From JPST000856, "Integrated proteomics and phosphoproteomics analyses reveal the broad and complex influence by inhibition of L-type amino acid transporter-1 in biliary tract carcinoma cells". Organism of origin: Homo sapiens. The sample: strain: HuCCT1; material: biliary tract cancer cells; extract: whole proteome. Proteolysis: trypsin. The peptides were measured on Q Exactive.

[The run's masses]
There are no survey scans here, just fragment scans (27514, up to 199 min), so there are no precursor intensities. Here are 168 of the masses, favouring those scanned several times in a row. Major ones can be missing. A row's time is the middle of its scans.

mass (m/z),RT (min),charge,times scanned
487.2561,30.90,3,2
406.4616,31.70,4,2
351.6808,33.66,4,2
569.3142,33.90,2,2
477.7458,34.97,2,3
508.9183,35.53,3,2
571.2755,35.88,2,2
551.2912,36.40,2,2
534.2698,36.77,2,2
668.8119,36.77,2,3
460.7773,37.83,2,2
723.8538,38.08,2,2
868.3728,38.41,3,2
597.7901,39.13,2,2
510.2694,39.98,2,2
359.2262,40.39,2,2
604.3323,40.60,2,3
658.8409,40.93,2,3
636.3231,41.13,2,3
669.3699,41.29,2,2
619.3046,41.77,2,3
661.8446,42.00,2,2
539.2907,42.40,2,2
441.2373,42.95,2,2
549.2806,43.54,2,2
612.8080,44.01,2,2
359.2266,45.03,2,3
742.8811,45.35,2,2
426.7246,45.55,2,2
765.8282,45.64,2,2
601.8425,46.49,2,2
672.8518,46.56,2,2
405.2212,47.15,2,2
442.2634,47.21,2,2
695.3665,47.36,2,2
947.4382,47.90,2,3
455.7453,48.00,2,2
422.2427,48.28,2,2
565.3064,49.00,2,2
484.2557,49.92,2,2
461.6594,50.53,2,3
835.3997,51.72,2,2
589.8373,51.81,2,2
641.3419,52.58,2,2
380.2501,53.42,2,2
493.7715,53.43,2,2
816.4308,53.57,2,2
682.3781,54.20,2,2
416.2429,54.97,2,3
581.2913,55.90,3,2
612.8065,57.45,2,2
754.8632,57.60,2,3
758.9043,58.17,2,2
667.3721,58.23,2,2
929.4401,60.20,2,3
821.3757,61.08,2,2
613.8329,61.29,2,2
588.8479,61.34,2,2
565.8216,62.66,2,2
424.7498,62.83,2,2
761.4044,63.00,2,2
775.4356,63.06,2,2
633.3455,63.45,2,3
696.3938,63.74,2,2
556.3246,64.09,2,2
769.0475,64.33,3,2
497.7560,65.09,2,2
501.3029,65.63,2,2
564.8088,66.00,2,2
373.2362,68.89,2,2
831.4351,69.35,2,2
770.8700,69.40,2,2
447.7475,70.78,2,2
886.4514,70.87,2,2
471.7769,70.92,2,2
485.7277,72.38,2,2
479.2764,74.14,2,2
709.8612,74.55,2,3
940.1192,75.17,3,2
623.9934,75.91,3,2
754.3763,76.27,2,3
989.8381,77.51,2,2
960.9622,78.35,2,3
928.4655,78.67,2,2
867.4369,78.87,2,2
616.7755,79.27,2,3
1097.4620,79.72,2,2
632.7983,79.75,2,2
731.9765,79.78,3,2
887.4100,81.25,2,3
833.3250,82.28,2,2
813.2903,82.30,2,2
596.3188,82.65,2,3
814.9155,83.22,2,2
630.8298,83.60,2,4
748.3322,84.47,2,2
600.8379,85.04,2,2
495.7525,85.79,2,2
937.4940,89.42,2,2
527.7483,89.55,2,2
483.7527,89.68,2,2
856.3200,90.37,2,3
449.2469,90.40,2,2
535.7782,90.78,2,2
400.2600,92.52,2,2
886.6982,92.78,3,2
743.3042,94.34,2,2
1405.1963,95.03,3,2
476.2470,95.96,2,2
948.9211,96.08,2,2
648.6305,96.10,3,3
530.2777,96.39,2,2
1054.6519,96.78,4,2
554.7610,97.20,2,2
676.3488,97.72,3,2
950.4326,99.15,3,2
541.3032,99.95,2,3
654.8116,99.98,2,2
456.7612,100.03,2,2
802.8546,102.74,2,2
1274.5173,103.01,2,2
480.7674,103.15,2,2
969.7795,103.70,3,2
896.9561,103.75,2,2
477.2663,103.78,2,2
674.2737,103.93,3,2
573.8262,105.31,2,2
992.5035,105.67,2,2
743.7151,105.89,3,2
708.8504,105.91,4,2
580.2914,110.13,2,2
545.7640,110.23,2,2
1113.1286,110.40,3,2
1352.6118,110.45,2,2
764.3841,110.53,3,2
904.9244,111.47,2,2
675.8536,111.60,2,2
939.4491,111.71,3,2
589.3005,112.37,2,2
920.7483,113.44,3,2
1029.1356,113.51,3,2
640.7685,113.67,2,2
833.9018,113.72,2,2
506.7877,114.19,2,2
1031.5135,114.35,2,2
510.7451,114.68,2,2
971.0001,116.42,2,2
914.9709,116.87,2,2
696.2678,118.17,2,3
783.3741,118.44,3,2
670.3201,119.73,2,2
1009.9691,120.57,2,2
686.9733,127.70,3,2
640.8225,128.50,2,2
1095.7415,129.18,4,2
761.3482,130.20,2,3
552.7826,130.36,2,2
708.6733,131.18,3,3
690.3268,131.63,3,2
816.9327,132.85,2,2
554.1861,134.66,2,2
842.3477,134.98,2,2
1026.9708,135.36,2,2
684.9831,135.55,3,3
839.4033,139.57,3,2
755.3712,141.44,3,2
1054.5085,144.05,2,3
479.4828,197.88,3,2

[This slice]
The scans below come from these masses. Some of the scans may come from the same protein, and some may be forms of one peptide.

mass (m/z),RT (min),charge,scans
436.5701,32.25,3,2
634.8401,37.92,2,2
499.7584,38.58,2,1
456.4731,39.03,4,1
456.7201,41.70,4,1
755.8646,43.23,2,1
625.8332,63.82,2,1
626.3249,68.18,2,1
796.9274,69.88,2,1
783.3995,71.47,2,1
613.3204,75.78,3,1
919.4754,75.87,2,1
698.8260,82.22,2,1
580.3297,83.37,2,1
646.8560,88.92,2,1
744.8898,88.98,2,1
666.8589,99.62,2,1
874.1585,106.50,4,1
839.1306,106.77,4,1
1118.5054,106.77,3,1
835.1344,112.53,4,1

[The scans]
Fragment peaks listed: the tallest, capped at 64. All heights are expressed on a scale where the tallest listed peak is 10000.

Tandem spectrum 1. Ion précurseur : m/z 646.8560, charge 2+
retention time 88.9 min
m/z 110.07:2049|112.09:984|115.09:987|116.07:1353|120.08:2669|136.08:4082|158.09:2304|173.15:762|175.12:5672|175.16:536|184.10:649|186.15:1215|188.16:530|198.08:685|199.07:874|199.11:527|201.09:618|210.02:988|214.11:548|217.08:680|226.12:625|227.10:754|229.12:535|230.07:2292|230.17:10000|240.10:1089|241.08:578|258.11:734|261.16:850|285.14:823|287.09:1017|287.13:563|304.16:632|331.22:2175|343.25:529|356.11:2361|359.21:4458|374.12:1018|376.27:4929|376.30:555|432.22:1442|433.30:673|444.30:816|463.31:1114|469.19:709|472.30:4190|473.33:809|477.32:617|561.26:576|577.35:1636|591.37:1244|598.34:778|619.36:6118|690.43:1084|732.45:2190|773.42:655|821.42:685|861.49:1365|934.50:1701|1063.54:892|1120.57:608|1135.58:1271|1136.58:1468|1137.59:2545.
Peak annotations: 175.12 -> y1 +R; 304.16 -> y2 +E; 432.22 -> y3 +Q; 561.26 -> y4 +Q[Deamidated]; 821.42 -> y6 +FI; 934.50 -> y7 +L; 359.21 -> b1 +[TMT6plex]-E; 472.30 -> b2 +L; 619.36 -> b3 +F; 732.45 -> b4 +I; 861.49 -> b5 +Q[Deamidated]; 158.09 -> y1-NH3; 287.13 -> y2-NH3; 331.22 -> a1; 444.30 -> a2; 591.37 -> a3; 112.09 -> R-NH3 immonium; 120.08 -> F immonium; 230.17 -> cleaved tag
Candidate peptides: {"[TMT6plex]-ELFIQ[Deamidated]QER": "99%"}
Source protein: Leucyl-cystinyl aminopeptidase (LNPEP, Q9UIQ6)

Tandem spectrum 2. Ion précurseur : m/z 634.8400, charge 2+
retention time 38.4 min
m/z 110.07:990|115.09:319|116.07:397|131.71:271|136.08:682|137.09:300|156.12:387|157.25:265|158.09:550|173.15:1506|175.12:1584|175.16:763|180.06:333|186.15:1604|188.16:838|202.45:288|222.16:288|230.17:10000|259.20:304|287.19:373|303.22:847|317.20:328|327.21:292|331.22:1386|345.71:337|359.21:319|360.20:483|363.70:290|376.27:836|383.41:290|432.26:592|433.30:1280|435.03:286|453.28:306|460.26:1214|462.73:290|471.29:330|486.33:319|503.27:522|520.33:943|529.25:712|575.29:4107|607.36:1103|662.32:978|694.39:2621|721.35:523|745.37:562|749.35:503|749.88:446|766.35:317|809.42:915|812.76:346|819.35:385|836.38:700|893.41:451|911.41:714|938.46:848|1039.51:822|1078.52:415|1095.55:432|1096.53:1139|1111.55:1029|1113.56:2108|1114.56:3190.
Peak annotations: 376.27 -> y1 +K[TMT6plex]; 433.30 -> y2 +G; 520.33 -> y3 +S; 607.36 -> y4 +S; 694.39 -> y5 +S; 809.42 -> y6 +D; 938.46 -> y7 +E; 331.22 -> b1 +[TMT6plex]-T; 460.26 -> b2 +E; 575.29 -> b3 +D; 662.32 -> b4 +S; 749.35 -> b5 +S; 836.38 -> b6 +S; 893.41 -> b7 +G; 303.22 -> a1; 432.26 -> a2; 721.35 -> a5; 230.17 -> cleaved tag
Candidate peptides: {"[TMT6plex]-TEDSSSGK[TMT6plex]": "99%"}
Source protein: Zinc finger protein 638 (ZNF638, Q14966)

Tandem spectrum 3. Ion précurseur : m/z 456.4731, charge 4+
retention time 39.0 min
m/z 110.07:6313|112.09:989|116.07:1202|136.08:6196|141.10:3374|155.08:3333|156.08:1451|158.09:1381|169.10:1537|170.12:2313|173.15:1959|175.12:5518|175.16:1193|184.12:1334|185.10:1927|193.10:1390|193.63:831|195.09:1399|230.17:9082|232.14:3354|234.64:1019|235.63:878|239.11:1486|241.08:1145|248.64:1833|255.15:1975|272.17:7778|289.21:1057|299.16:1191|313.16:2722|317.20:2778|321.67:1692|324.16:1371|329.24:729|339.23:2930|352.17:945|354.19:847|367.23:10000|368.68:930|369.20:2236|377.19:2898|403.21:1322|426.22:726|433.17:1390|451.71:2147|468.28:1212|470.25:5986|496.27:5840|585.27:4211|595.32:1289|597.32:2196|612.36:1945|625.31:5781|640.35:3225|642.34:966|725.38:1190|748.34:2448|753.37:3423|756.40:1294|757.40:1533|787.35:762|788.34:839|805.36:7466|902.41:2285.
Peak annotations: 175.12 -> y1 +R; 232.14 -> y2 +G; 369.20 -> y3 +H; 185.10 -> y3^2; 470.25 -> y4 +T; 235.63 -> y4^2; 585.27 -> y5 +D; 748.34 -> y6 +Y; 805.36 -> y7 +G; 902.41 -> y8 +P; 451.71 -> y8^2; 367.23 -> b1 +[TMT6plex]-H; 184.12 -> b1^2; 496.27 -> b2 +E; 248.64 -> b2^2; 625.31 -> b3 +E; 313.16 -> b3^2; 753.37 -> b4 +Q; 377.19 -> b4^2; 158.09 -> y1-NH3; 352.17 -> y3-NH3; 787.35 -> y7-H2O; 788.34 -> y7-NH3; 368.68 -> b4-NH3^2; 339.23 -> a1; 468.28 -> a2; 597.32 -> a3; 725.38 -> a4; 141.10 -> internal PA-CO; 155.08 -> internal PG; 169.10 -> internal PA; 195.09 -> internal HG; 239.11 -> internal TH; 433.17 -> internal PGYD; 110.07 -> H immonium; 112.09 -> R-NH3 immonium; 136.08 -> Y immonium; 230.17 -> cleaved tag
Candidate peptides: {"[TMT6plex]-HEEQPAPGYDTHGR": "99%"}
Source protein: Tight junction protein 1 (TJP1, Q07157)

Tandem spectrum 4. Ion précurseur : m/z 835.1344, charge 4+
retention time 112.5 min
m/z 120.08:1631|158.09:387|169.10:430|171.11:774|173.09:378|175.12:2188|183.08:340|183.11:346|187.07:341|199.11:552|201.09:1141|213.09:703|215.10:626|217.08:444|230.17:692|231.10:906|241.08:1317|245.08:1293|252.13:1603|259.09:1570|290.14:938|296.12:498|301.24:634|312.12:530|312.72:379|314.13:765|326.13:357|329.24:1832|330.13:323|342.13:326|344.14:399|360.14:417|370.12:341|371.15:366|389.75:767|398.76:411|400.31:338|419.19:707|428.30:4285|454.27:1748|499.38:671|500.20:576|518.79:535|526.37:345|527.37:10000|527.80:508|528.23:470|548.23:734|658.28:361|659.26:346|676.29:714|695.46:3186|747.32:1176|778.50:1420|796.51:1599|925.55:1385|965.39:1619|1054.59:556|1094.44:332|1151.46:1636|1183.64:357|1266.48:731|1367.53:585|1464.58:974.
Peak annotations: 175.12 -> y1 +R; 290.14 -> y2 +D; 419.19 -> y3 +E; 548.23 -> y4 +E; 676.29 -> y5 +Q; 747.32 -> y6 +A; 965.39 -> y8 +MS; 1094.44 -> y9 +E; 1151.46 -> y10 +G; 1266.48 -> y11 +D; 1367.53 -> y12 +T; 1464.58 -> y13 +P; 329.24 -> b1 +[TMT6plex]-V; 428.30 -> b2 +V; 527.37 -> b3 +V; 695.46 -> b5 +PA; 796.51 -> b6 +T; 925.55 -> b7 +E; 1054.59 -> b8 +E; 1183.64 -> b9 +E; 158.09 -> y1-NH3; 658.28 -> y5-H2O; 659.26 -> y5-NH3; 778.50 -> b6-H2O; 301.24 -> a1; 400.31 -> a2; 499.38 -> a3; 169.10 -> internal PA; 171.11 -> internal PT-CO; 173.09 -> internal AT; 183.08 -> internal EA-H2O; 187.07 -> internal GE; 199.11 -> internal PT; 201.09 -> internal EA; 213.09 -> internal TE-H2O; 215.10 -> internal VD; 217.08 -> internal TD; 231.10 -> internal TE; 241.08 -> internal EE-H2O; 245.08 -> internal DE; 259.09 -> internal EE; 296.12 -> internal PTD-H2O; 312.12 -> internal EEA-H2O; 314.13 -> internal PTD; 326.13 -> internal EVD-H2O; 330.13 -> internal EEA; 342.13 -> internal TEE-H2O; 344.14 -> internal EVD; 360.14 -> internal TEE; 371.15 -> internal PTDG; 500.20 -> internal PTDGE; 528.23 -> internal PATEE; 120.08 -> F immonium; 230.17 -> cleaved tag
Candidate peptides: {"[TMT6plex]-VVVPATEEEAEVDEFPTDGEMSAQEEDR": "99%"}
Source protein: Pescadillo homolog (PES1, O00541)

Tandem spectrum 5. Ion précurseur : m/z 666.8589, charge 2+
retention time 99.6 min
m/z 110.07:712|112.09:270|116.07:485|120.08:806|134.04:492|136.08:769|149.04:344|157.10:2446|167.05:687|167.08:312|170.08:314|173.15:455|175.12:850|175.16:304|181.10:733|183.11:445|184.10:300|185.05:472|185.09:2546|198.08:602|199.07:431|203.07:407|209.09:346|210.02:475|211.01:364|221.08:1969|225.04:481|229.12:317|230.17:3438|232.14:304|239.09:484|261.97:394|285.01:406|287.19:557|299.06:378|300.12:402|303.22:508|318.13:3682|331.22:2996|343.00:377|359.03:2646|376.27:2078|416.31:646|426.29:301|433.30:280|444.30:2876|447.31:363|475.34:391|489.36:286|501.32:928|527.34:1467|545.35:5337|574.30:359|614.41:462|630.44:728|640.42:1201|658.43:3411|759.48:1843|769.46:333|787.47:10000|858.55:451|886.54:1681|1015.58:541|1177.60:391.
Peak annotations: 134.04 -> y1 +D; 221.08 -> y2 +S; 318.13 -> y3 +P; 331.22 -> b1 +[TMT6plex]-T; 444.30 -> b2 +I; 545.35 -> b3 +T; 658.43 -> b4 +L; 787.47 -> b5 +E; 886.54 -> b6 +V; 1015.58 -> b7 +E; 203.07 -> y2-H2O; 300.12 -> y3-H2O; 426.29 -> b2-H2O; 527.34 -> b3-H2O; 640.42 -> b4-H2O; 769.46 -> b5-H2O; 303.22 -> a1; 416.31 -> a2; 630.44 -> a4; 759.48 -> a5; 858.55 -> a6; 157.10 -> internal PS-CO; 167.08 -> internal PS-H2O; 185.09 -> internal PS; 229.12 -> internal EV; 230.17 -> cleaved tag
Candidate peptides: {"[TMT6plex]-TITLEVEPSD": "99%"}
Source protein: Ubiquitin-ribosomal protein eL40 fusion protein (UBA52, P62987) (or a close relative)

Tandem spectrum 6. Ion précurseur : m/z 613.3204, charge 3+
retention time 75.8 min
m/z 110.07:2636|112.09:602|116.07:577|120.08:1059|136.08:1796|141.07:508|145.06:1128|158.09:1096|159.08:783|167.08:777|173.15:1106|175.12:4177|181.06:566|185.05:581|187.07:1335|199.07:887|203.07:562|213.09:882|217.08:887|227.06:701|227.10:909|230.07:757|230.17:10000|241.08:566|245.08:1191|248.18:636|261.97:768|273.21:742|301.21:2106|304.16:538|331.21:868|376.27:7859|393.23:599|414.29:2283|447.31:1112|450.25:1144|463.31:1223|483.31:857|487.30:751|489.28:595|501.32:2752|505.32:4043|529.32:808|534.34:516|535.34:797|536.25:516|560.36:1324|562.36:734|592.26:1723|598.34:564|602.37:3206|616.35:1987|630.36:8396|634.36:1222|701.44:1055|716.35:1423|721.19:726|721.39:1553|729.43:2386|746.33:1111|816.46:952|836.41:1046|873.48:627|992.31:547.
Peak annotations: 376.27 -> y1 +K[TMT6plex]; 505.32 -> y2 +E; 634.36 -> y3 +E; 721.39 -> y4 +S; 836.41 -> y5 +D; 301.21 -> b1 +[TMT6plex]-A; 414.29 -> b2 +L; 501.32 -> b3 +S; 630.36 -> b4 +E; 729.43 -> b5 +V; 816.46 -> b6 +S; 873.48 -> b7 +G; 487.30 -> y2-H2O; 616.35 -> y3-H2O; 483.31 -> b3-H2O; 273.21 -> a1; 602.37 -> a4; 701.44 -> a5; 145.06 -> internal SG; 159.08 -> internal GE-CO; 185.05 -> internal DS-H2O; 187.07 -> internal GE; 199.07 -> internal SE-H2O; 203.07 -> internal DS; 217.08 -> internal SE; 227.06 -> internal ED-H2O; 245.08 -> internal ED; 230.17 -> cleaved tag
Candidate peptides: {"[TMT6plex]-ALSEVSGEDSEEK[TMT6plex]": "99%"}
Source protein: Volume-regulated anion channel subunit LRRC8C (LRRC8C, Q8TDW0)

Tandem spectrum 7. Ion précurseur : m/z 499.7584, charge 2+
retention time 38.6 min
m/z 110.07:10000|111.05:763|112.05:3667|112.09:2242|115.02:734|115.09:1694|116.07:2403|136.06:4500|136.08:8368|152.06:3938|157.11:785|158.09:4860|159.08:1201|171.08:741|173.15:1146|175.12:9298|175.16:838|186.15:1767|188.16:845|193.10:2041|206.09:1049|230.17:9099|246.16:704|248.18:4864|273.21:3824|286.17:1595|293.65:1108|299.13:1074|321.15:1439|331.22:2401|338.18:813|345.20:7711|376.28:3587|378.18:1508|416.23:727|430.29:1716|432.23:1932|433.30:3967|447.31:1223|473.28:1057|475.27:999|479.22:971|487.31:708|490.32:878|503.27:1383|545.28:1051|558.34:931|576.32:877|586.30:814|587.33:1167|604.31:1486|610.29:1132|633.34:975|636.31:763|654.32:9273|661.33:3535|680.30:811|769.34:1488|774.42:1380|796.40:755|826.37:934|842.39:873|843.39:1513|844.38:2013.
Peak annotations: 175.12 -> y1 +R; 338.18 -> y2 +Y; 654.32 -> y6; 345.20 -> b1 +[TMT6plex]-N[Deamidated]; 432.23 -> b2 +S; 503.27 -> b3 +A; 604.31 -> b4 +T; 661.33 -> b5 +G; 157.11 -> y1-H2O; 158.09 -> y1-NH3; 321.15 -> y2-NH3; 378.18 -> y3-NH3; 479.22 -> y4-NH3; 636.31 -> y6-H2O; 586.30 -> b4-H2O; 475.27 -> a3; 576.32 -> a4; 633.34 -> a5; 112.09 -> R-NH3 immonium; 136.08 -> Y immonium; 230.17 -> cleaved tag
Candidate peptides: {"[TMT6plex]-N[Deamidated]SATGYR": "99%"}
Source protein: Leucyl-cystinyl aminopeptidase (LNPEP, Q9UIQ6)

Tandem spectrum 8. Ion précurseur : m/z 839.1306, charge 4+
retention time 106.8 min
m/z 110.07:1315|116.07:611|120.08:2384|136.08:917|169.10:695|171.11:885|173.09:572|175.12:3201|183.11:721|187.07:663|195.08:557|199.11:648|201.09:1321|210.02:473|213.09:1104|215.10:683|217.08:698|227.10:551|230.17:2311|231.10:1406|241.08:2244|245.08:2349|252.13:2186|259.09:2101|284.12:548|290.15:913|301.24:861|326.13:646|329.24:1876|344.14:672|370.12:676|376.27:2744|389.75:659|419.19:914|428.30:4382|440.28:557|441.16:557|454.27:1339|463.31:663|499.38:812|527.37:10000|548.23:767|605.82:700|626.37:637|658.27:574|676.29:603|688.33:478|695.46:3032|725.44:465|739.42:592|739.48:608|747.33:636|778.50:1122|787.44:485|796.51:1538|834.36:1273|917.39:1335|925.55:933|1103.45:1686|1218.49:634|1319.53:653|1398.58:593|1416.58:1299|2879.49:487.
Compared with scan 4, the neutral mass is about 15.98 Da heavier. The peaks in common include that scan's b6, b7, y1, y2, y3, y4, y5 and y6.
Peak annotations: 175.12 -> y1 +R; 290.15 -> y2 +D; 419.19 -> y3 +E; 548.23 -> y4 +E; 676.29 -> y5 +Q; 747.33 -> y6 +A; 834.36 -> y7 +S; 329.24 -> b1 +[TMT6plex]-V; 428.30 -> b2 +V; 527.37 -> b3 +V; 695.46 -> b5 +PA; 796.51 -> b6 +T; 925.55 -> b7 +E; 658.27 -> y5-H2O; 917.39 -> y8-CH4SO; 1103.45 -> y10-CH4SO; 1218.49 -> y11-CH4SO; 1319.53 -> y12-CH4SO; 1416.58 -> y13-CH4SO; 778.50 -> b6-H2O; 301.24 -> a1; 499.38 -> a3; 169.10 -> internal PA; 171.11 -> internal PT-CO; 173.09 -> internal AT; 187.07 -> internal GE; 199.11 -> internal PT; 201.09 -> internal EA; 213.09 -> internal TE-H2O; 215.10 -> internal VD; 217.08 -> internal TD; 231.10 -> internal TE; 241.08 -> internal EE-H2O; 245.08 -> internal DE; 259.09 -> internal EE; 326.13 -> internal EVD-H2O; 344.14 -> internal EVD; 120.08 -> F immonium; 230.17 -> cleaved tag
Candidate peptides: {"[TMT6plex]-VVVPATEEEAEVDEFPTDGEM[Oxidation]SAQEEDR": "90%"}
Source protein: Pescadillo homolog (PES1, O00541)

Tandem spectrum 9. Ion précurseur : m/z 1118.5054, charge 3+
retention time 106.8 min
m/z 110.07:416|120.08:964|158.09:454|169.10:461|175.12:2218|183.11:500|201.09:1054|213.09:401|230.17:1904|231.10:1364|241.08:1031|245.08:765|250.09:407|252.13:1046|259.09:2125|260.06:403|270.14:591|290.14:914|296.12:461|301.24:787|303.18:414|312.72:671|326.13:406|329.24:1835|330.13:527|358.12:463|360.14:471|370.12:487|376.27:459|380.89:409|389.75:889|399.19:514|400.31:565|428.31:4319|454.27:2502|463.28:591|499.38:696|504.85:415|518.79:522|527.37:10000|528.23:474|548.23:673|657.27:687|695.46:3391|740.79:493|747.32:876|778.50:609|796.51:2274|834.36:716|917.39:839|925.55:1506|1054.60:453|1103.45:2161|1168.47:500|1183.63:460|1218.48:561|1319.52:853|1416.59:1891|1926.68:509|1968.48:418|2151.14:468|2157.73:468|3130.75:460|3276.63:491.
Same neutral mass as scan 8, in a different charge state and at about the same time. The peaks in common include that scan's b5, b6, b7, y1, y2, y4, y6 and y7.
Peak annotations: 175.12 -> y1 +R; 290.14 -> y2 +D; 548.23 -> y4 +EE; 747.32 -> y6 +AQ; 834.36 -> y7 +S; 740.79 -> y13^2; 329.24 -> b1 +[TMT6plex]-V; 428.31 -> b2 +V; 527.37 -> b3 +V; 695.46 -> b5 +PA; 796.51 -> b6 +T; 925.55 -> b7 +E; 1054.60 -> b8 +E; 1183.63 -> b9 +E; 158.09 -> y1-NH3; 917.39 -> y8-CH4SO; 1103.45 -> y10-CH4SO; 1218.48 -> y11-CH4SO; 1416.59 -> y13-CH4SO; 778.50 -> b6-H2O; 301.24 -> a1; 400.31 -> a2; 499.38 -> a3; 169.10 -> internal PA; 201.09 -> internal EA; 213.09 -> internal TE-H2O; 231.10 -> internal TE; 241.08 -> internal EE-H2O; 245.08 -> internal DE; 252.13 -> internal PAT-H2O; 259.09 -> internal EE; 270.14 -> internal PAT; 330.13 -> internal EEA; 360.14 -> internal TEE; 399.19 -> internal PATE; 528.23 -> internal PATEE; 657.27 -> internal PATEEE; 120.08 -> F immonium; 230.17 -> cleaved tag
Candidate peptides: {"[TMT6plex]-VVVPATEEEAEVDEFPTDGEM[Oxidation]SAQEEDR": "99%"}
Source protein: Pescadillo homolog (PES1, O00541)

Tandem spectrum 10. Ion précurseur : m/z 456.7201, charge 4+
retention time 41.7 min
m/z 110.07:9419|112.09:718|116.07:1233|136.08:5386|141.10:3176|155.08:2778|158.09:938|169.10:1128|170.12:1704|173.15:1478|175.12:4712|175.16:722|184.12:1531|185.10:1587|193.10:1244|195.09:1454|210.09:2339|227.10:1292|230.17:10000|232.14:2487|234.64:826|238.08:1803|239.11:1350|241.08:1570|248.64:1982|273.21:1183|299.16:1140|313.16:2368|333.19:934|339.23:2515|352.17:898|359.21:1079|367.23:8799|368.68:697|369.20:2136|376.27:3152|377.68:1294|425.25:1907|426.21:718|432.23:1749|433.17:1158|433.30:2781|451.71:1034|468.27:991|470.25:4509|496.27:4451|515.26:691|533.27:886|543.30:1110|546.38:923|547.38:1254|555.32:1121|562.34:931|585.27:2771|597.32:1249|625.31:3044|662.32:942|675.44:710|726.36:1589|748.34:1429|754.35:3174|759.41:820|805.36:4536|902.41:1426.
Compared with scan 3, this peptide measures about 0.99 Da heavier. The peaks in common include that scan's y3, y3^2, y4, y5, y6, y7, y8 and y8^2. Shifted by that mass, divided by the ion's charge: scan 3's b4 to 754.35, b4^2 to 377.68.
Peak annotations: 175.12 -> y1 +R; 232.14 -> y2 +G; 369.20 -> y3 +H; 185.10 -> y3^2; 470.25 -> y4 +T; 585.27 -> y5 +D; 748.34 -> y6 +Y; 805.36 -> y7 +G; 902.41 -> y8 +P; 451.71 -> y8^2; 367.23 -> b1 +[TMT6plex]-H; 184.12 -> b1^2; 496.27 -> b2 +E; 248.64 -> b2^2; 625.31 -> b3 +E; 313.16 -> b3^2; 754.35 -> b4 +Q[Deamidated]; 377.68 -> b4^2; 426.21 -> b5^2 +P; 158.09 -> y1-NH3; 352.17 -> y3-NH3; 368.68 -> b4-H2O^2; 339.23 -> a1; 468.27 -> a2; 597.32 -> a3; 726.36 -> a4; 141.10 -> internal PA-CO; 155.08 -> internal PG; 169.10 -> internal PA; 195.09 -> internal HG; 227.10 -> internal Q[Deamidated]P; 239.11 -> internal TH; 433.17 -> internal PGYD; 110.07 -> H immonium; 112.09 -> R-NH3 immonium; 136.08 -> Y immonium; 230.17 -> cleaved tag
Candidate peptides: {"[TMT6plex]-HEEQ[Deamidated]PAPGYDTHGR": "99%"}
Source protein: Tight junction protein 1 (TJP1, Q07157)

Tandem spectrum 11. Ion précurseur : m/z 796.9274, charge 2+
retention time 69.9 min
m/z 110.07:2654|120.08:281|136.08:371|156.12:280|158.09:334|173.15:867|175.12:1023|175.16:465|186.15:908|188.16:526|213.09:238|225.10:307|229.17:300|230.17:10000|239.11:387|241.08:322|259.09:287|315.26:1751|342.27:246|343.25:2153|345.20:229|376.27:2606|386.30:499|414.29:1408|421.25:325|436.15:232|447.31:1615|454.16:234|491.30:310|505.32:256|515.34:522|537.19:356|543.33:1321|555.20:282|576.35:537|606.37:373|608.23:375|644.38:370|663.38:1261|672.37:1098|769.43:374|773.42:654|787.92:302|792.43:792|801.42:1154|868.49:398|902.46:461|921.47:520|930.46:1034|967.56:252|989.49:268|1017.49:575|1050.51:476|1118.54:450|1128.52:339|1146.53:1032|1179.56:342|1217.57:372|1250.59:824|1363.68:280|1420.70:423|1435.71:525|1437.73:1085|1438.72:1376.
Peak annotations: 376.27 -> y1 +K[TMT6plex]; 447.31 -> y2 +A; 576.35 -> y3 +E; 663.38 -> y4 +S; 792.43 -> y5 +E; 921.47 -> y6 +E; 1050.51 -> y7 +E; 1179.56 -> y8 +Q[Deamidated]; 1250.59 -> y9 +A; 343.25 -> b1 +[TMT6plex]-L; 414.29 -> b2 +A; 543.33 -> b3 +Q[Deamidated]; 672.37 -> b4 +E; 801.42 -> b5 +E; 930.46 -> b6 +E; 1017.49 -> b7 +S; 1146.53 -> b8 +E; 1217.57 -> b9 +A; 1128.52 -> b8-H2O; 315.26 -> a1; 386.30 -> a2; 515.34 -> a3; 644.38 -> a4; 773.42 -> a5; 902.46 -> a6; 989.49 -> a7; 1118.54 -> a8; 787.92 -> prec-H2O^2; 241.08 -> internal Q[Deamidated]E-H2O; 259.09 -> internal Q[Deamidated]E; 230.17 -> cleaved tag
Candidate peptides: {"[TMT6plex]-LAQ[Deamidated]EEESEAK[TMT6plex]": "99%"}
Source protein: Pescadillo homolog (PES1, O00541)

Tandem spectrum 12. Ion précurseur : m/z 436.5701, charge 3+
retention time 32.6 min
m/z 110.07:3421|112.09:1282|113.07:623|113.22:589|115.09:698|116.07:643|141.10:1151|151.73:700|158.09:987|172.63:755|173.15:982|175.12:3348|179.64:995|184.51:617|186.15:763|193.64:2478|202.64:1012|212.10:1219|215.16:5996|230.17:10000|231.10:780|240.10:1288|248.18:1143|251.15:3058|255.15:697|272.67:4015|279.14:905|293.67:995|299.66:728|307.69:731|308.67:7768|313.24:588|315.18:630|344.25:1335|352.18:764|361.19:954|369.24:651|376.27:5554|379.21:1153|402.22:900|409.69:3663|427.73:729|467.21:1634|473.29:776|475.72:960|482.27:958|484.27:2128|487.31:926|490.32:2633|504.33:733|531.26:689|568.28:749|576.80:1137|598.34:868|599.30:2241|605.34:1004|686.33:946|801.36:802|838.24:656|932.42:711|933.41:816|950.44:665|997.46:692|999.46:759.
Peak annotations: 376.27 -> y1 +K[TMT6plex]; 490.32 -> y2 +N; 605.34 -> y3 +N[Deamidated]; 193.64 -> b1^2 +[TMT6plex]-R; 251.15 -> b2^2 +D; 308.67 -> b3^2 +D; 352.18 -> b4^2 +S; 409.69 -> b5^2 +N[Deamidated]; 932.42 -> b6 +N; 473.29 -> y2-NH3; 484.27 -> b2-NH3; 599.30 -> b3-NH3; 299.66 -> b3-H2O^2; 686.33 -> b4-NH3; 801.36 -> b5-NH3; 112.09 -> R-NH3 immonium; 230.17 -> cleaved tag
Candidate peptides: {"[TMT6plex]-RDDSN[Deamidated]NK[TMT6plex]": "99%"}
Source protein: Zinc finger protein 638 (ZNF638, Q14966)

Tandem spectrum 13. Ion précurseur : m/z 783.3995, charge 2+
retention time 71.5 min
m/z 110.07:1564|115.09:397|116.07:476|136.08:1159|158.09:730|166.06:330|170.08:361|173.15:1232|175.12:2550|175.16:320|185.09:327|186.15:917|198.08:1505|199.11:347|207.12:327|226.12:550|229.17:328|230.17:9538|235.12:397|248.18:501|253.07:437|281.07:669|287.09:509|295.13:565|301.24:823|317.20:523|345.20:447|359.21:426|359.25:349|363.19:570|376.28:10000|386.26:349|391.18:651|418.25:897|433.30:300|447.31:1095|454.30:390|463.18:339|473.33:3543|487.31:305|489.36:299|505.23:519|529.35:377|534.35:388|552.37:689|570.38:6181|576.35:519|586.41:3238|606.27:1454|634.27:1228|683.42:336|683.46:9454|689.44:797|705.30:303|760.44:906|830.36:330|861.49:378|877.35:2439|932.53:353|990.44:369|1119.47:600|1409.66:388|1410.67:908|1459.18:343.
Peak annotations: 376.28 -> y1 +K[TMT6plex]; 447.31 -> y2 +A; 576.35 -> y3 +E; 689.44 -> y4 +I; 861.49 -> y6 +GD; 932.53 -> y7 +A; 505.23 -> b2 +[TMT6plex]-C[Carbamidomethyl]N[Deamidated]; 634.27 -> b3 +E; 705.30 -> b4 +A; 877.35 -> b6 +GD; 990.44 -> b7 +I; 1119.47 -> b8 +E; 359.25 -> y1-NH3; 606.27 -> a3; 230.17 -> cleaved tag
Candidate peptides: {"[TMT6plex]-C[Carbamidomethyl]N[Deamidated]EAGDIEAK[TMT6plex]": "98%"}
Source protein: Protein FRG1 (FRG1, Q14331)

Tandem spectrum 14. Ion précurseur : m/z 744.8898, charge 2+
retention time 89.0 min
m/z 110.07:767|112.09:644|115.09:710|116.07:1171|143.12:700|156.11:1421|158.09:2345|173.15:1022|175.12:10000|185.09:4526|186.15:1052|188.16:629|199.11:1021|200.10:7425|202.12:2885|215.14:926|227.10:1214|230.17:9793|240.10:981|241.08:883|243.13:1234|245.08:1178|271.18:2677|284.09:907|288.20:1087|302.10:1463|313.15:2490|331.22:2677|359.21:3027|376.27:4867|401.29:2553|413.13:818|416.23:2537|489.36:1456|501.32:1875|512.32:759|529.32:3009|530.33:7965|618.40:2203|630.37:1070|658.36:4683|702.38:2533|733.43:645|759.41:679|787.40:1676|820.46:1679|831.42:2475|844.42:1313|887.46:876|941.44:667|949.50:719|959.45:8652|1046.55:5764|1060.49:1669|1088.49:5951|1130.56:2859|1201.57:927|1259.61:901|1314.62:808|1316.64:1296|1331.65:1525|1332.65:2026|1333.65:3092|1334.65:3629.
Peak annotations: 175.12 -> y1 +R; 288.20 -> y2 +L; 401.29 -> y3 +I; 530.33 -> y4 +Q[Deamidated]; 702.38 -> y6 +GD; 831.42 -> y7 +E; 1130.56 -> y10 +GLE; 359.21 -> b1 +[TMT6plex]-E; 416.23 -> b2 +G; 529.32 -> b3 +L; 658.36 -> b4 +E; 787.40 -> b5 +E; 844.42 -> b6 +G; 959.45 -> b7 +D; 1088.49 -> b8 +Q[Deamidated]; 1201.57 -> b9 +I; 158.09 -> y1-NH3; 271.18 -> y2-NH3; 512.32 -> y4-H2O; 941.44 -> b7-H2O; 331.22 -> a1; 501.32 -> a3; 630.37 -> a4; 759.41 -> a5; 1060.49 -> a8; 215.14 -> internal LE-CO; 243.13 -> internal LE; 245.08 -> internal DQ[Deamidated]; 284.09 -> internal EGD-H2O; 302.10 -> internal EGD; 112.09 -> R-NH3 immonium; 230.17 -> cleaved tag
Candidate peptides: {"[TMT6plex]-EGLEEGDQ[Deamidated]ILR": "99%"}
Source protein: Tight junction protein 1 (TJP1, Q07157)

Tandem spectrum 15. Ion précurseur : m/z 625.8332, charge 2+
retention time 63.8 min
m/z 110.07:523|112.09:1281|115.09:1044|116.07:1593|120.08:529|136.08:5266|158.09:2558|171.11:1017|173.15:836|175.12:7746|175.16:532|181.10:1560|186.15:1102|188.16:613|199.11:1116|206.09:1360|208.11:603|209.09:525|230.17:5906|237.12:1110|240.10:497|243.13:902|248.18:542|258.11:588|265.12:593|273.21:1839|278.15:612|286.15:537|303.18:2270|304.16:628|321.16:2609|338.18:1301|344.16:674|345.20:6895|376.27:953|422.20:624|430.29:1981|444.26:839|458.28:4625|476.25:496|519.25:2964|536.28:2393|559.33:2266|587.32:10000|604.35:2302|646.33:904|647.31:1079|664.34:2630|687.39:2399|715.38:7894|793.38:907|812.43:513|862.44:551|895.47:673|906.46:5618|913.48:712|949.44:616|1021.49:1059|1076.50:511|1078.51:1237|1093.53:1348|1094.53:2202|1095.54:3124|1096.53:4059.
Peak annotations: 175.12 -> y1 +R; 338.18 -> y2 +Y; 536.28 -> y4 +PT; 664.34 -> y5 +Q; 793.38 -> y6 +E; 906.46 -> y7 +L; 345.20 -> b1 +[TMT6plex]-D; 458.28 -> b2 +L; 587.32 -> b3 +E; 715.38 -> b4 +Q; 812.43 -> b5 +P; 913.48 -> b6 +T; 158.09 -> y1-NH3; 321.16 -> y2-NH3; 422.20 -> y3-NH3; 519.25 -> y4-NH3; 646.33 -> y5-H2O; 647.31 -> y5-NH3; 895.47 -> b6-H2O; 430.29 -> a2; 559.33 -> a3; 687.39 -> a4; 171.11 -> internal PT-CO; 181.10 -> internal PT-H2O; 199.11 -> internal PT; 237.12 -> internal TY-CO; 240.10 -> internal EQ-H2O; 243.13 -> internal LE; 258.11 -> internal EQ; 265.12 -> internal TY; 112.09 -> R-NH3 immonium; 136.08 -> Y immonium; 230.17 -> cleaved tag
Candidate peptides: {"[TMT6plex]-DLEQPTYR": "99%"}
Source protein: Tight junction protein 1 (TJP1, Q07157)

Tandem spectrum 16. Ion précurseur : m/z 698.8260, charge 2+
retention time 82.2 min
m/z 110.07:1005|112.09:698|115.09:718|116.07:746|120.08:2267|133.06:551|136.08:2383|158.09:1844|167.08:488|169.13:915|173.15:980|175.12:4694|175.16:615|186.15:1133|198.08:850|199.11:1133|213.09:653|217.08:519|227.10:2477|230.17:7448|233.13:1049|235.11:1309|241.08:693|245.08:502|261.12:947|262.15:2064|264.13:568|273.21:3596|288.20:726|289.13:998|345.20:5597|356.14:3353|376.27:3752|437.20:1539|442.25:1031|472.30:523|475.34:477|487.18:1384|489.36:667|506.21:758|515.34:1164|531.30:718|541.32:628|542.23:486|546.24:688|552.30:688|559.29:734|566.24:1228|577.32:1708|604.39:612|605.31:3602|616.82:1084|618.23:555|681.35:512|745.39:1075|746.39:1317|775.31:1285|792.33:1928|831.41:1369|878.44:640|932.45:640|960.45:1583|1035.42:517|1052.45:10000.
Peak annotations: 175.12 -> y1 +R; 437.20 -> y3 +MM; 566.24 -> y4 +E; 792.33 -> y6 +PE; 1052.45 -> y8 +PY; 345.20 -> b1 +[TMT6plex]-D; 442.25 -> b2 +P; 605.31 -> b3 +Y; 831.41 -> b5 +PE; 960.45 -> b6 +E; 158.09 -> y1-NH3; 289.13 -> y2-NH3; 775.31 -> y6-NH3; 1035.42 -> y8-NH3; 577.32 -> a3; 932.45 -> a6; 199.11 -> internal PE-CO; 227.10 -> internal PE; 233.13 -> internal PY-CO; 261.12 -> internal PY; 356.14 -> internal PEE; 487.18 -> internal PEEM; 618.23 -> internal PEEMM; 112.09 -> R-NH3 immonium; 136.08 -> Y immonium; 230.17 -> cleaved tag
Candidate peptides: {"[TMT6plex]-DPYPEEMMR": "99%"}
Source protein: Tight junction protein 1 (TJP1, Q07157)

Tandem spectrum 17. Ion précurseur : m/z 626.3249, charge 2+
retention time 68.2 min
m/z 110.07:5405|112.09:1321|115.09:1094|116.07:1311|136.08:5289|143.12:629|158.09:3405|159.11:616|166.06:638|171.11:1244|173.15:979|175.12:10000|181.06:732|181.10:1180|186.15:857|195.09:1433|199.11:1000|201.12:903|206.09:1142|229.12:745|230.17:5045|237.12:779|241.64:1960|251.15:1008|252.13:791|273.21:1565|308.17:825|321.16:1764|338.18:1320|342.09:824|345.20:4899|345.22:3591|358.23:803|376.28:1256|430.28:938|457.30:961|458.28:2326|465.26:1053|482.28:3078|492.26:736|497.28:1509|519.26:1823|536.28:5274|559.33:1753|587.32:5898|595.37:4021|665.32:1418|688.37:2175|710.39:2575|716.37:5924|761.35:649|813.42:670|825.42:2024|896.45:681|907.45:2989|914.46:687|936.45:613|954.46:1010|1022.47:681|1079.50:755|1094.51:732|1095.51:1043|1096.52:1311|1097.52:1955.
Compared with scan 15, the neutral mass is about 0.98 Da heavier. Recurring here: that scan's b1, b2, b3, y1, y2 and y4. Moved by the same mass: that scan's b4 to 716.37, b5 to 813.42, b6 to 914.46, y5 to 665.32, y7 to 907.45.
Peak annotations: 175.12 -> y1 +R; 338.18 -> y2 +Y; 536.28 -> y4 +PT; 665.32 -> y5 +Q[Deamidated]; 907.45 -> y7 +LE; 345.20 -> b1 +[TMT6plex]-D; 458.28 -> b2 +L; 587.32 -> b3 +E; 716.37 -> b4 +Q[Deamidated]; 813.42 -> b5 +P; 914.46 -> b6 +T; 158.09 -> y1-NH3; 321.16 -> y2-NH3; 519.26 -> y4-NH3; 896.45 -> b6-H2O; 430.28 -> a2; 559.33 -> a3; 688.37 -> a4; 171.11 -> internal PT-CO; 181.10 -> internal PT-H2O; 199.11 -> internal PT; 112.09 -> R-NH3 immonium; 136.08 -> Y immonium; 230.17 -> cleaved tag
Candidate peptides: {"[TMT6plex]-DLEQ[Deamidated]PTYR": "99%"}
Source protein: Tight junction protein 1 (TJP1, Q07157)

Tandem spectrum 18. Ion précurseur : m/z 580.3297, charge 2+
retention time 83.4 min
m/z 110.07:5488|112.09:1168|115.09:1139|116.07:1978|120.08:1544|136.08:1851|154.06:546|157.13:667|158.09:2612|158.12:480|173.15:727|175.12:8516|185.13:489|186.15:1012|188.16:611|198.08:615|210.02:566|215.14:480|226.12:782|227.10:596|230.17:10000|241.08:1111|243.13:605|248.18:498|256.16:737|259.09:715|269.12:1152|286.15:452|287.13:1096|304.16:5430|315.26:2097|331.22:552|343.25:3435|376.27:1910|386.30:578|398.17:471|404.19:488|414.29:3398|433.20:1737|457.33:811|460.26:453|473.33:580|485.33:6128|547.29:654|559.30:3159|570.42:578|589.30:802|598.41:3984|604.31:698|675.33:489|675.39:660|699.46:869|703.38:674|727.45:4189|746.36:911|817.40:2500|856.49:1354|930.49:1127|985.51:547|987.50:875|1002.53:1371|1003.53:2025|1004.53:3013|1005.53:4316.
Peak annotations: 175.12 -> y1 +R; 304.16 -> y2 +Q[Deamidated]; 433.20 -> y3 +E; 675.33 -> y5 +LE; 746.36 -> y6 +A; 817.40 -> y7 +A; 343.25 -> b1 +[TMT6plex]-L; 414.29 -> b2 +A; 485.33 -> b3 +A; 598.41 -> b4 +L; 727.45 -> b5 +E; 856.49 -> b6 +E; 158.09 -> y1-NH3; 286.15 -> y2-H2O; 287.13 -> y2-NH3; 315.26 -> a1; 386.30 -> a2; 457.33 -> a3; 570.42 -> a4; 699.46 -> a5; 157.13 -> internal AL-CO; 185.13 -> internal AL; 215.14 -> internal LE-CO; 241.08 -> internal EE-H2O; 243.13 -> internal LE; 256.16 -> internal AAL; 259.09 -> internal EE; 112.09 -> R-NH3 immonium; 230.17 -> cleaved tag
Candidate peptides: {"[TMT6plex]-LAALEEQ[Deamidated]R": "99%"}
Source protein: Pescadillo homolog (PES1, O00541)

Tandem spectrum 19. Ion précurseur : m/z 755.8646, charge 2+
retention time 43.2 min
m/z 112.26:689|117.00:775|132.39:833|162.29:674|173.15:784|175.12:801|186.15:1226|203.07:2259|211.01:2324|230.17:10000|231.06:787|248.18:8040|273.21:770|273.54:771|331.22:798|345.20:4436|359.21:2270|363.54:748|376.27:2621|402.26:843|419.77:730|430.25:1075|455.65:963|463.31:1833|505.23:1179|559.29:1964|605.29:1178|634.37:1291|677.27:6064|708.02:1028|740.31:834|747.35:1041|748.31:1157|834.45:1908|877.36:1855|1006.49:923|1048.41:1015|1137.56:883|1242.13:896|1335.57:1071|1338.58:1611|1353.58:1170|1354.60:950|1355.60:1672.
Peak annotations: 376.27 -> y1 +K[TMT6plex]; 463.31 -> y2 +S; 634.37 -> y4 +GN; 834.45 -> y6 +AE; 1006.49 -> y8 +GD; 345.20 -> b1 +[TMT6plex]-D; 505.23 -> b2 +C[Carbamidomethyl]; 677.27 -> b4 +GD; 748.31 -> b5 +A; 877.36 -> b6 +E; 1048.41 -> b8 +GN; 747.35 -> prec-NH3^2; 230.17 -> cleaved tag
Candidate peptides: {"[TMT6plex]-DC[Carbamidomethyl]GDAEGNSK[TMT6plex]": "99%"}
Source protein: mRNA cap guanine-N(7) methyltransferase (RNMT, O43148)

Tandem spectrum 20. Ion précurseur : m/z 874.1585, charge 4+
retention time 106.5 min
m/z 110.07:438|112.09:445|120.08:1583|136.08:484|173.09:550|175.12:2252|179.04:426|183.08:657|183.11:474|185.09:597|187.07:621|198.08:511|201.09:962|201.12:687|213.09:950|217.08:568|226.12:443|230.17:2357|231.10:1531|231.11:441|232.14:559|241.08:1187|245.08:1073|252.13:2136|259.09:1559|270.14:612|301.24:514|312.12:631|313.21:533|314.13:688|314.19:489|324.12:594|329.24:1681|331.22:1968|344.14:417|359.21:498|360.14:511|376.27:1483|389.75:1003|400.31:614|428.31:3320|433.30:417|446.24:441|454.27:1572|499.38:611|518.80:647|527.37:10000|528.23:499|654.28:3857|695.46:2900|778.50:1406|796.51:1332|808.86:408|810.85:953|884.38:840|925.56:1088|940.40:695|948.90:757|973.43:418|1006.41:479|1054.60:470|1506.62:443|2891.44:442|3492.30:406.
Compared with scan 4, the neutral mass is about 156.10 Da heavier. Recurring here: that scan's b1, b2, b3, b5, b6, b7, b8 and y1. Shifted by that mass: scan 4's y2 to 446.24 (y3 here).
Peak annotations: 175.12 -> y1 +R; 331.22 -> y2 +R; 446.24 -> y3 +D; 654.28 -> y11^2; 810.85 -> y14^2 +PTD; 884.38 -> y15^2 +F; 948.90 -> y16^2 +E; 1006.41 -> y17^2 +D; 329.24 -> b1 +[TMT6plex]-V; 428.31 -> b2 +V; 527.37 -> b3 +V; 695.46 -> b5 +PA; 796.51 -> b6 +T; 925.56 -> b7 +E; 1054.60 -> b8 +E; 313.21 -> y2-H2O; 314.19 -> y2-NH3; 973.43 -> y8-NH3; 1506.62 -> y13-NH3; 940.40 -> y16-NH3^2; 778.50 -> b6-H2O; 301.24 -> a1; 400.31 -> a2; 499.38 -> a3; 173.09 -> internal AT; 183.08 -> internal EA-H2O; 187.07 -> internal GE; 201.09 -> internal EA; 213.09 -> internal TE-H2O; 217.08 -> internal TD; 231.10 -> internal TE; 241.08 -> internal EE-H2O; 245.08 -> internal DE; 252.13 -> internal PAT-H2O; 259.09 -> internal EE; 270.14 -> internal PAT; 314.13 -> internal PTD; 344.14 -> internal EVD; 360.14 -> internal TEE; 528.23 -> internal PATEE; 112.09 -> R-NH3 immonium; 120.08 -> F immonium; 230.17 -> cleaved tag
Candidate peptides: {"[TMT6plex]-VVVPATEEEAEVDEFPTDGEMSAQEEDRR": "99%"}
Source protein: Pescadillo homolog (PES1, O00541)

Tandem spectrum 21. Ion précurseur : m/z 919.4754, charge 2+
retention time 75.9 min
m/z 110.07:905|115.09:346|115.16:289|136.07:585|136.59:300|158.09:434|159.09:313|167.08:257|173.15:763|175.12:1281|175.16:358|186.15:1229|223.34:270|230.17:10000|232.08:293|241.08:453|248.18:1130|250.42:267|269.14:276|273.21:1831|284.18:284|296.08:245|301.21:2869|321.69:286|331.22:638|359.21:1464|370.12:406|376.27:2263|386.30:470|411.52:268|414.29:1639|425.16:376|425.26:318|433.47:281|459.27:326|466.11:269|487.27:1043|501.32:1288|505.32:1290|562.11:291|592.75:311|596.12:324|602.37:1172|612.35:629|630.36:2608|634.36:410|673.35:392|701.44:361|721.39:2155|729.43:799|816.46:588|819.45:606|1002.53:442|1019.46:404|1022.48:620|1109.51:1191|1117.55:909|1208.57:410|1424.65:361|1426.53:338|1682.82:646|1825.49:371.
The same neutral mass as scan 6, in a different charge state and at about the same time. The peaks in common include scan 6's b3, b4, b5, b6, y1, y2, y3 and y4.
Peak annotations: 376.27 -> y1 +K[TMT6plex]; 505.32 -> y2 +E; 634.36 -> y3 +E; 721.39 -> y4 +S; 1022.48 -> y7 +GED; 1109.51 -> y8 +S; 1208.57 -> y9 +V; 1424.65 -> y11 +SE; 301.21 -> b1 +[TMT6plex]-A; 414.29 -> b2 +L; 501.32 -> b3 +S; 630.36 -> b4 +E; 729.43 -> b5 +V; 816.46 -> b6 +S; 1002.53 -> b8 +GE; 1117.55 -> b9 +D; 612.35 -> b4-H2O; 273.21 -> a1; 386.30 -> a2; 602.37 -> a4; 701.44 -> a5; 230.17 -> cleaved tag
Candidate peptides: {"[TMT6plex]-ALSEVSGEDSEEK[TMT6plex]": "99%"}
Source protein: Volume-regulated anion channel subunit LRRC8C (LRRC8C, Q8TDW0)

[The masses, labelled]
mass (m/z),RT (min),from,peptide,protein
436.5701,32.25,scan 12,[TMT6plex]-RDDSN[Deamidated]NK[TMT6plex],ZNF638
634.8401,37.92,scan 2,[TMT6plex]-TEDSSSGK[TMT6plex],ZNF638
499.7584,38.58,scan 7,[TMT6plex]-N[Deamidated]SATGYR,LNPEP
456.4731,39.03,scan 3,[TMT6plex]-HEEQPAPGYDTHGR,TJP1
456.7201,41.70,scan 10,[TMT6plex]-HEEQ[Deamidated]PAPGYDTHGR,TJP1
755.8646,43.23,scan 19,[TMT6plex]-DC[Carbamidomethyl]GDAEGNSK[TMT6plex],RNMT
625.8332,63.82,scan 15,[TMT6plex]-DLEQPTYR,TJP1
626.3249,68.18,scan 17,[TMT6plex]-DLEQ[Deamidated]PTYR,TJP1
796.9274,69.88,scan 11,[TMT6plex]-LAQ[Deamidated]EEESEAK[TMT6plex],PES1
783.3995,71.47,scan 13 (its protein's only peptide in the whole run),[TMT6plex]-C[Carbamidomethyl]N[Deamidated]EAGDIEAK[TMT6plex],FRG1 (rests on one peptide)
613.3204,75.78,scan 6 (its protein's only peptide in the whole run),[TMT6plex]-ALSEVSGEDSEEK[TMT6plex],LRRC8C (rests on one peptide)
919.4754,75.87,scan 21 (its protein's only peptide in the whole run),[TMT6plex]-ALSEVSGEDSEEK[TMT6plex],LRRC8C (rests on one peptide)
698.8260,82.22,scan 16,[TMT6plex]-DPYPEEMMR,TJP1
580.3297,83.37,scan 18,[TMT6plex]-LAALEEQ[Deamidated]R,PES1
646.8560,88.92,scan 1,[TMT6plex]-ELFIQ[Deamidated]QER,LNPEP
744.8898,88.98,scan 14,[TMT6plex]-EGLEEGDQ[Deamidated]ILR,TJP1
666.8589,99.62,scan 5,[TMT6plex]-TITLEVEPSD,UBA52 (or a close relative)
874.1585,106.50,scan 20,[TMT6plex]-VVVPATEEEAEVDEFPTDGEMSAQEEDRR,PES1
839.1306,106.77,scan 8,[TMT6plex]-VVVPATEEEAEVDEFPTDGEM[Oxidation]SAQEEDR,PES1
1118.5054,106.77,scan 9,[TMT6plex]-VVVPATEEEAEVDEFPTDGEM[Oxidation]SAQEEDR,PES1
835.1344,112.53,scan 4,[TMT6plex]-VVVPATEEEAEVDEFPTDGEMSAQEEDR,PES1

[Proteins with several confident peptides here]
- Scans 1 and 7: 2 peptides of Leucyl-cystinyl aminopeptidase (LNPEP, Q9UIQ6). These scans cover residues 90-96 and 627-634 of its 1025 residues.
- Scans 2 and 12: 2 peptides of Zinc finger protein 638 (ZNF638, Q14966). These scans cover residues 1502-1508 and 1902-1909 of its 1978 residues.
- Scans 3, 10, 14, 15, 16 and 17: 4 peptides of Tight junction protein 1 (TJP1, Q07157). These scans cover residues 459-469, 1006-1014, 1053-1060 and 1157-1170 of its 1748 residues.
- Scans 4, 8, 9, 11, 18 and 20: 4 peptides of Pescadillo homolog (PES1, O00541). These scans cover residues 286-314, 496-503 and 524-533 of its 588 residues.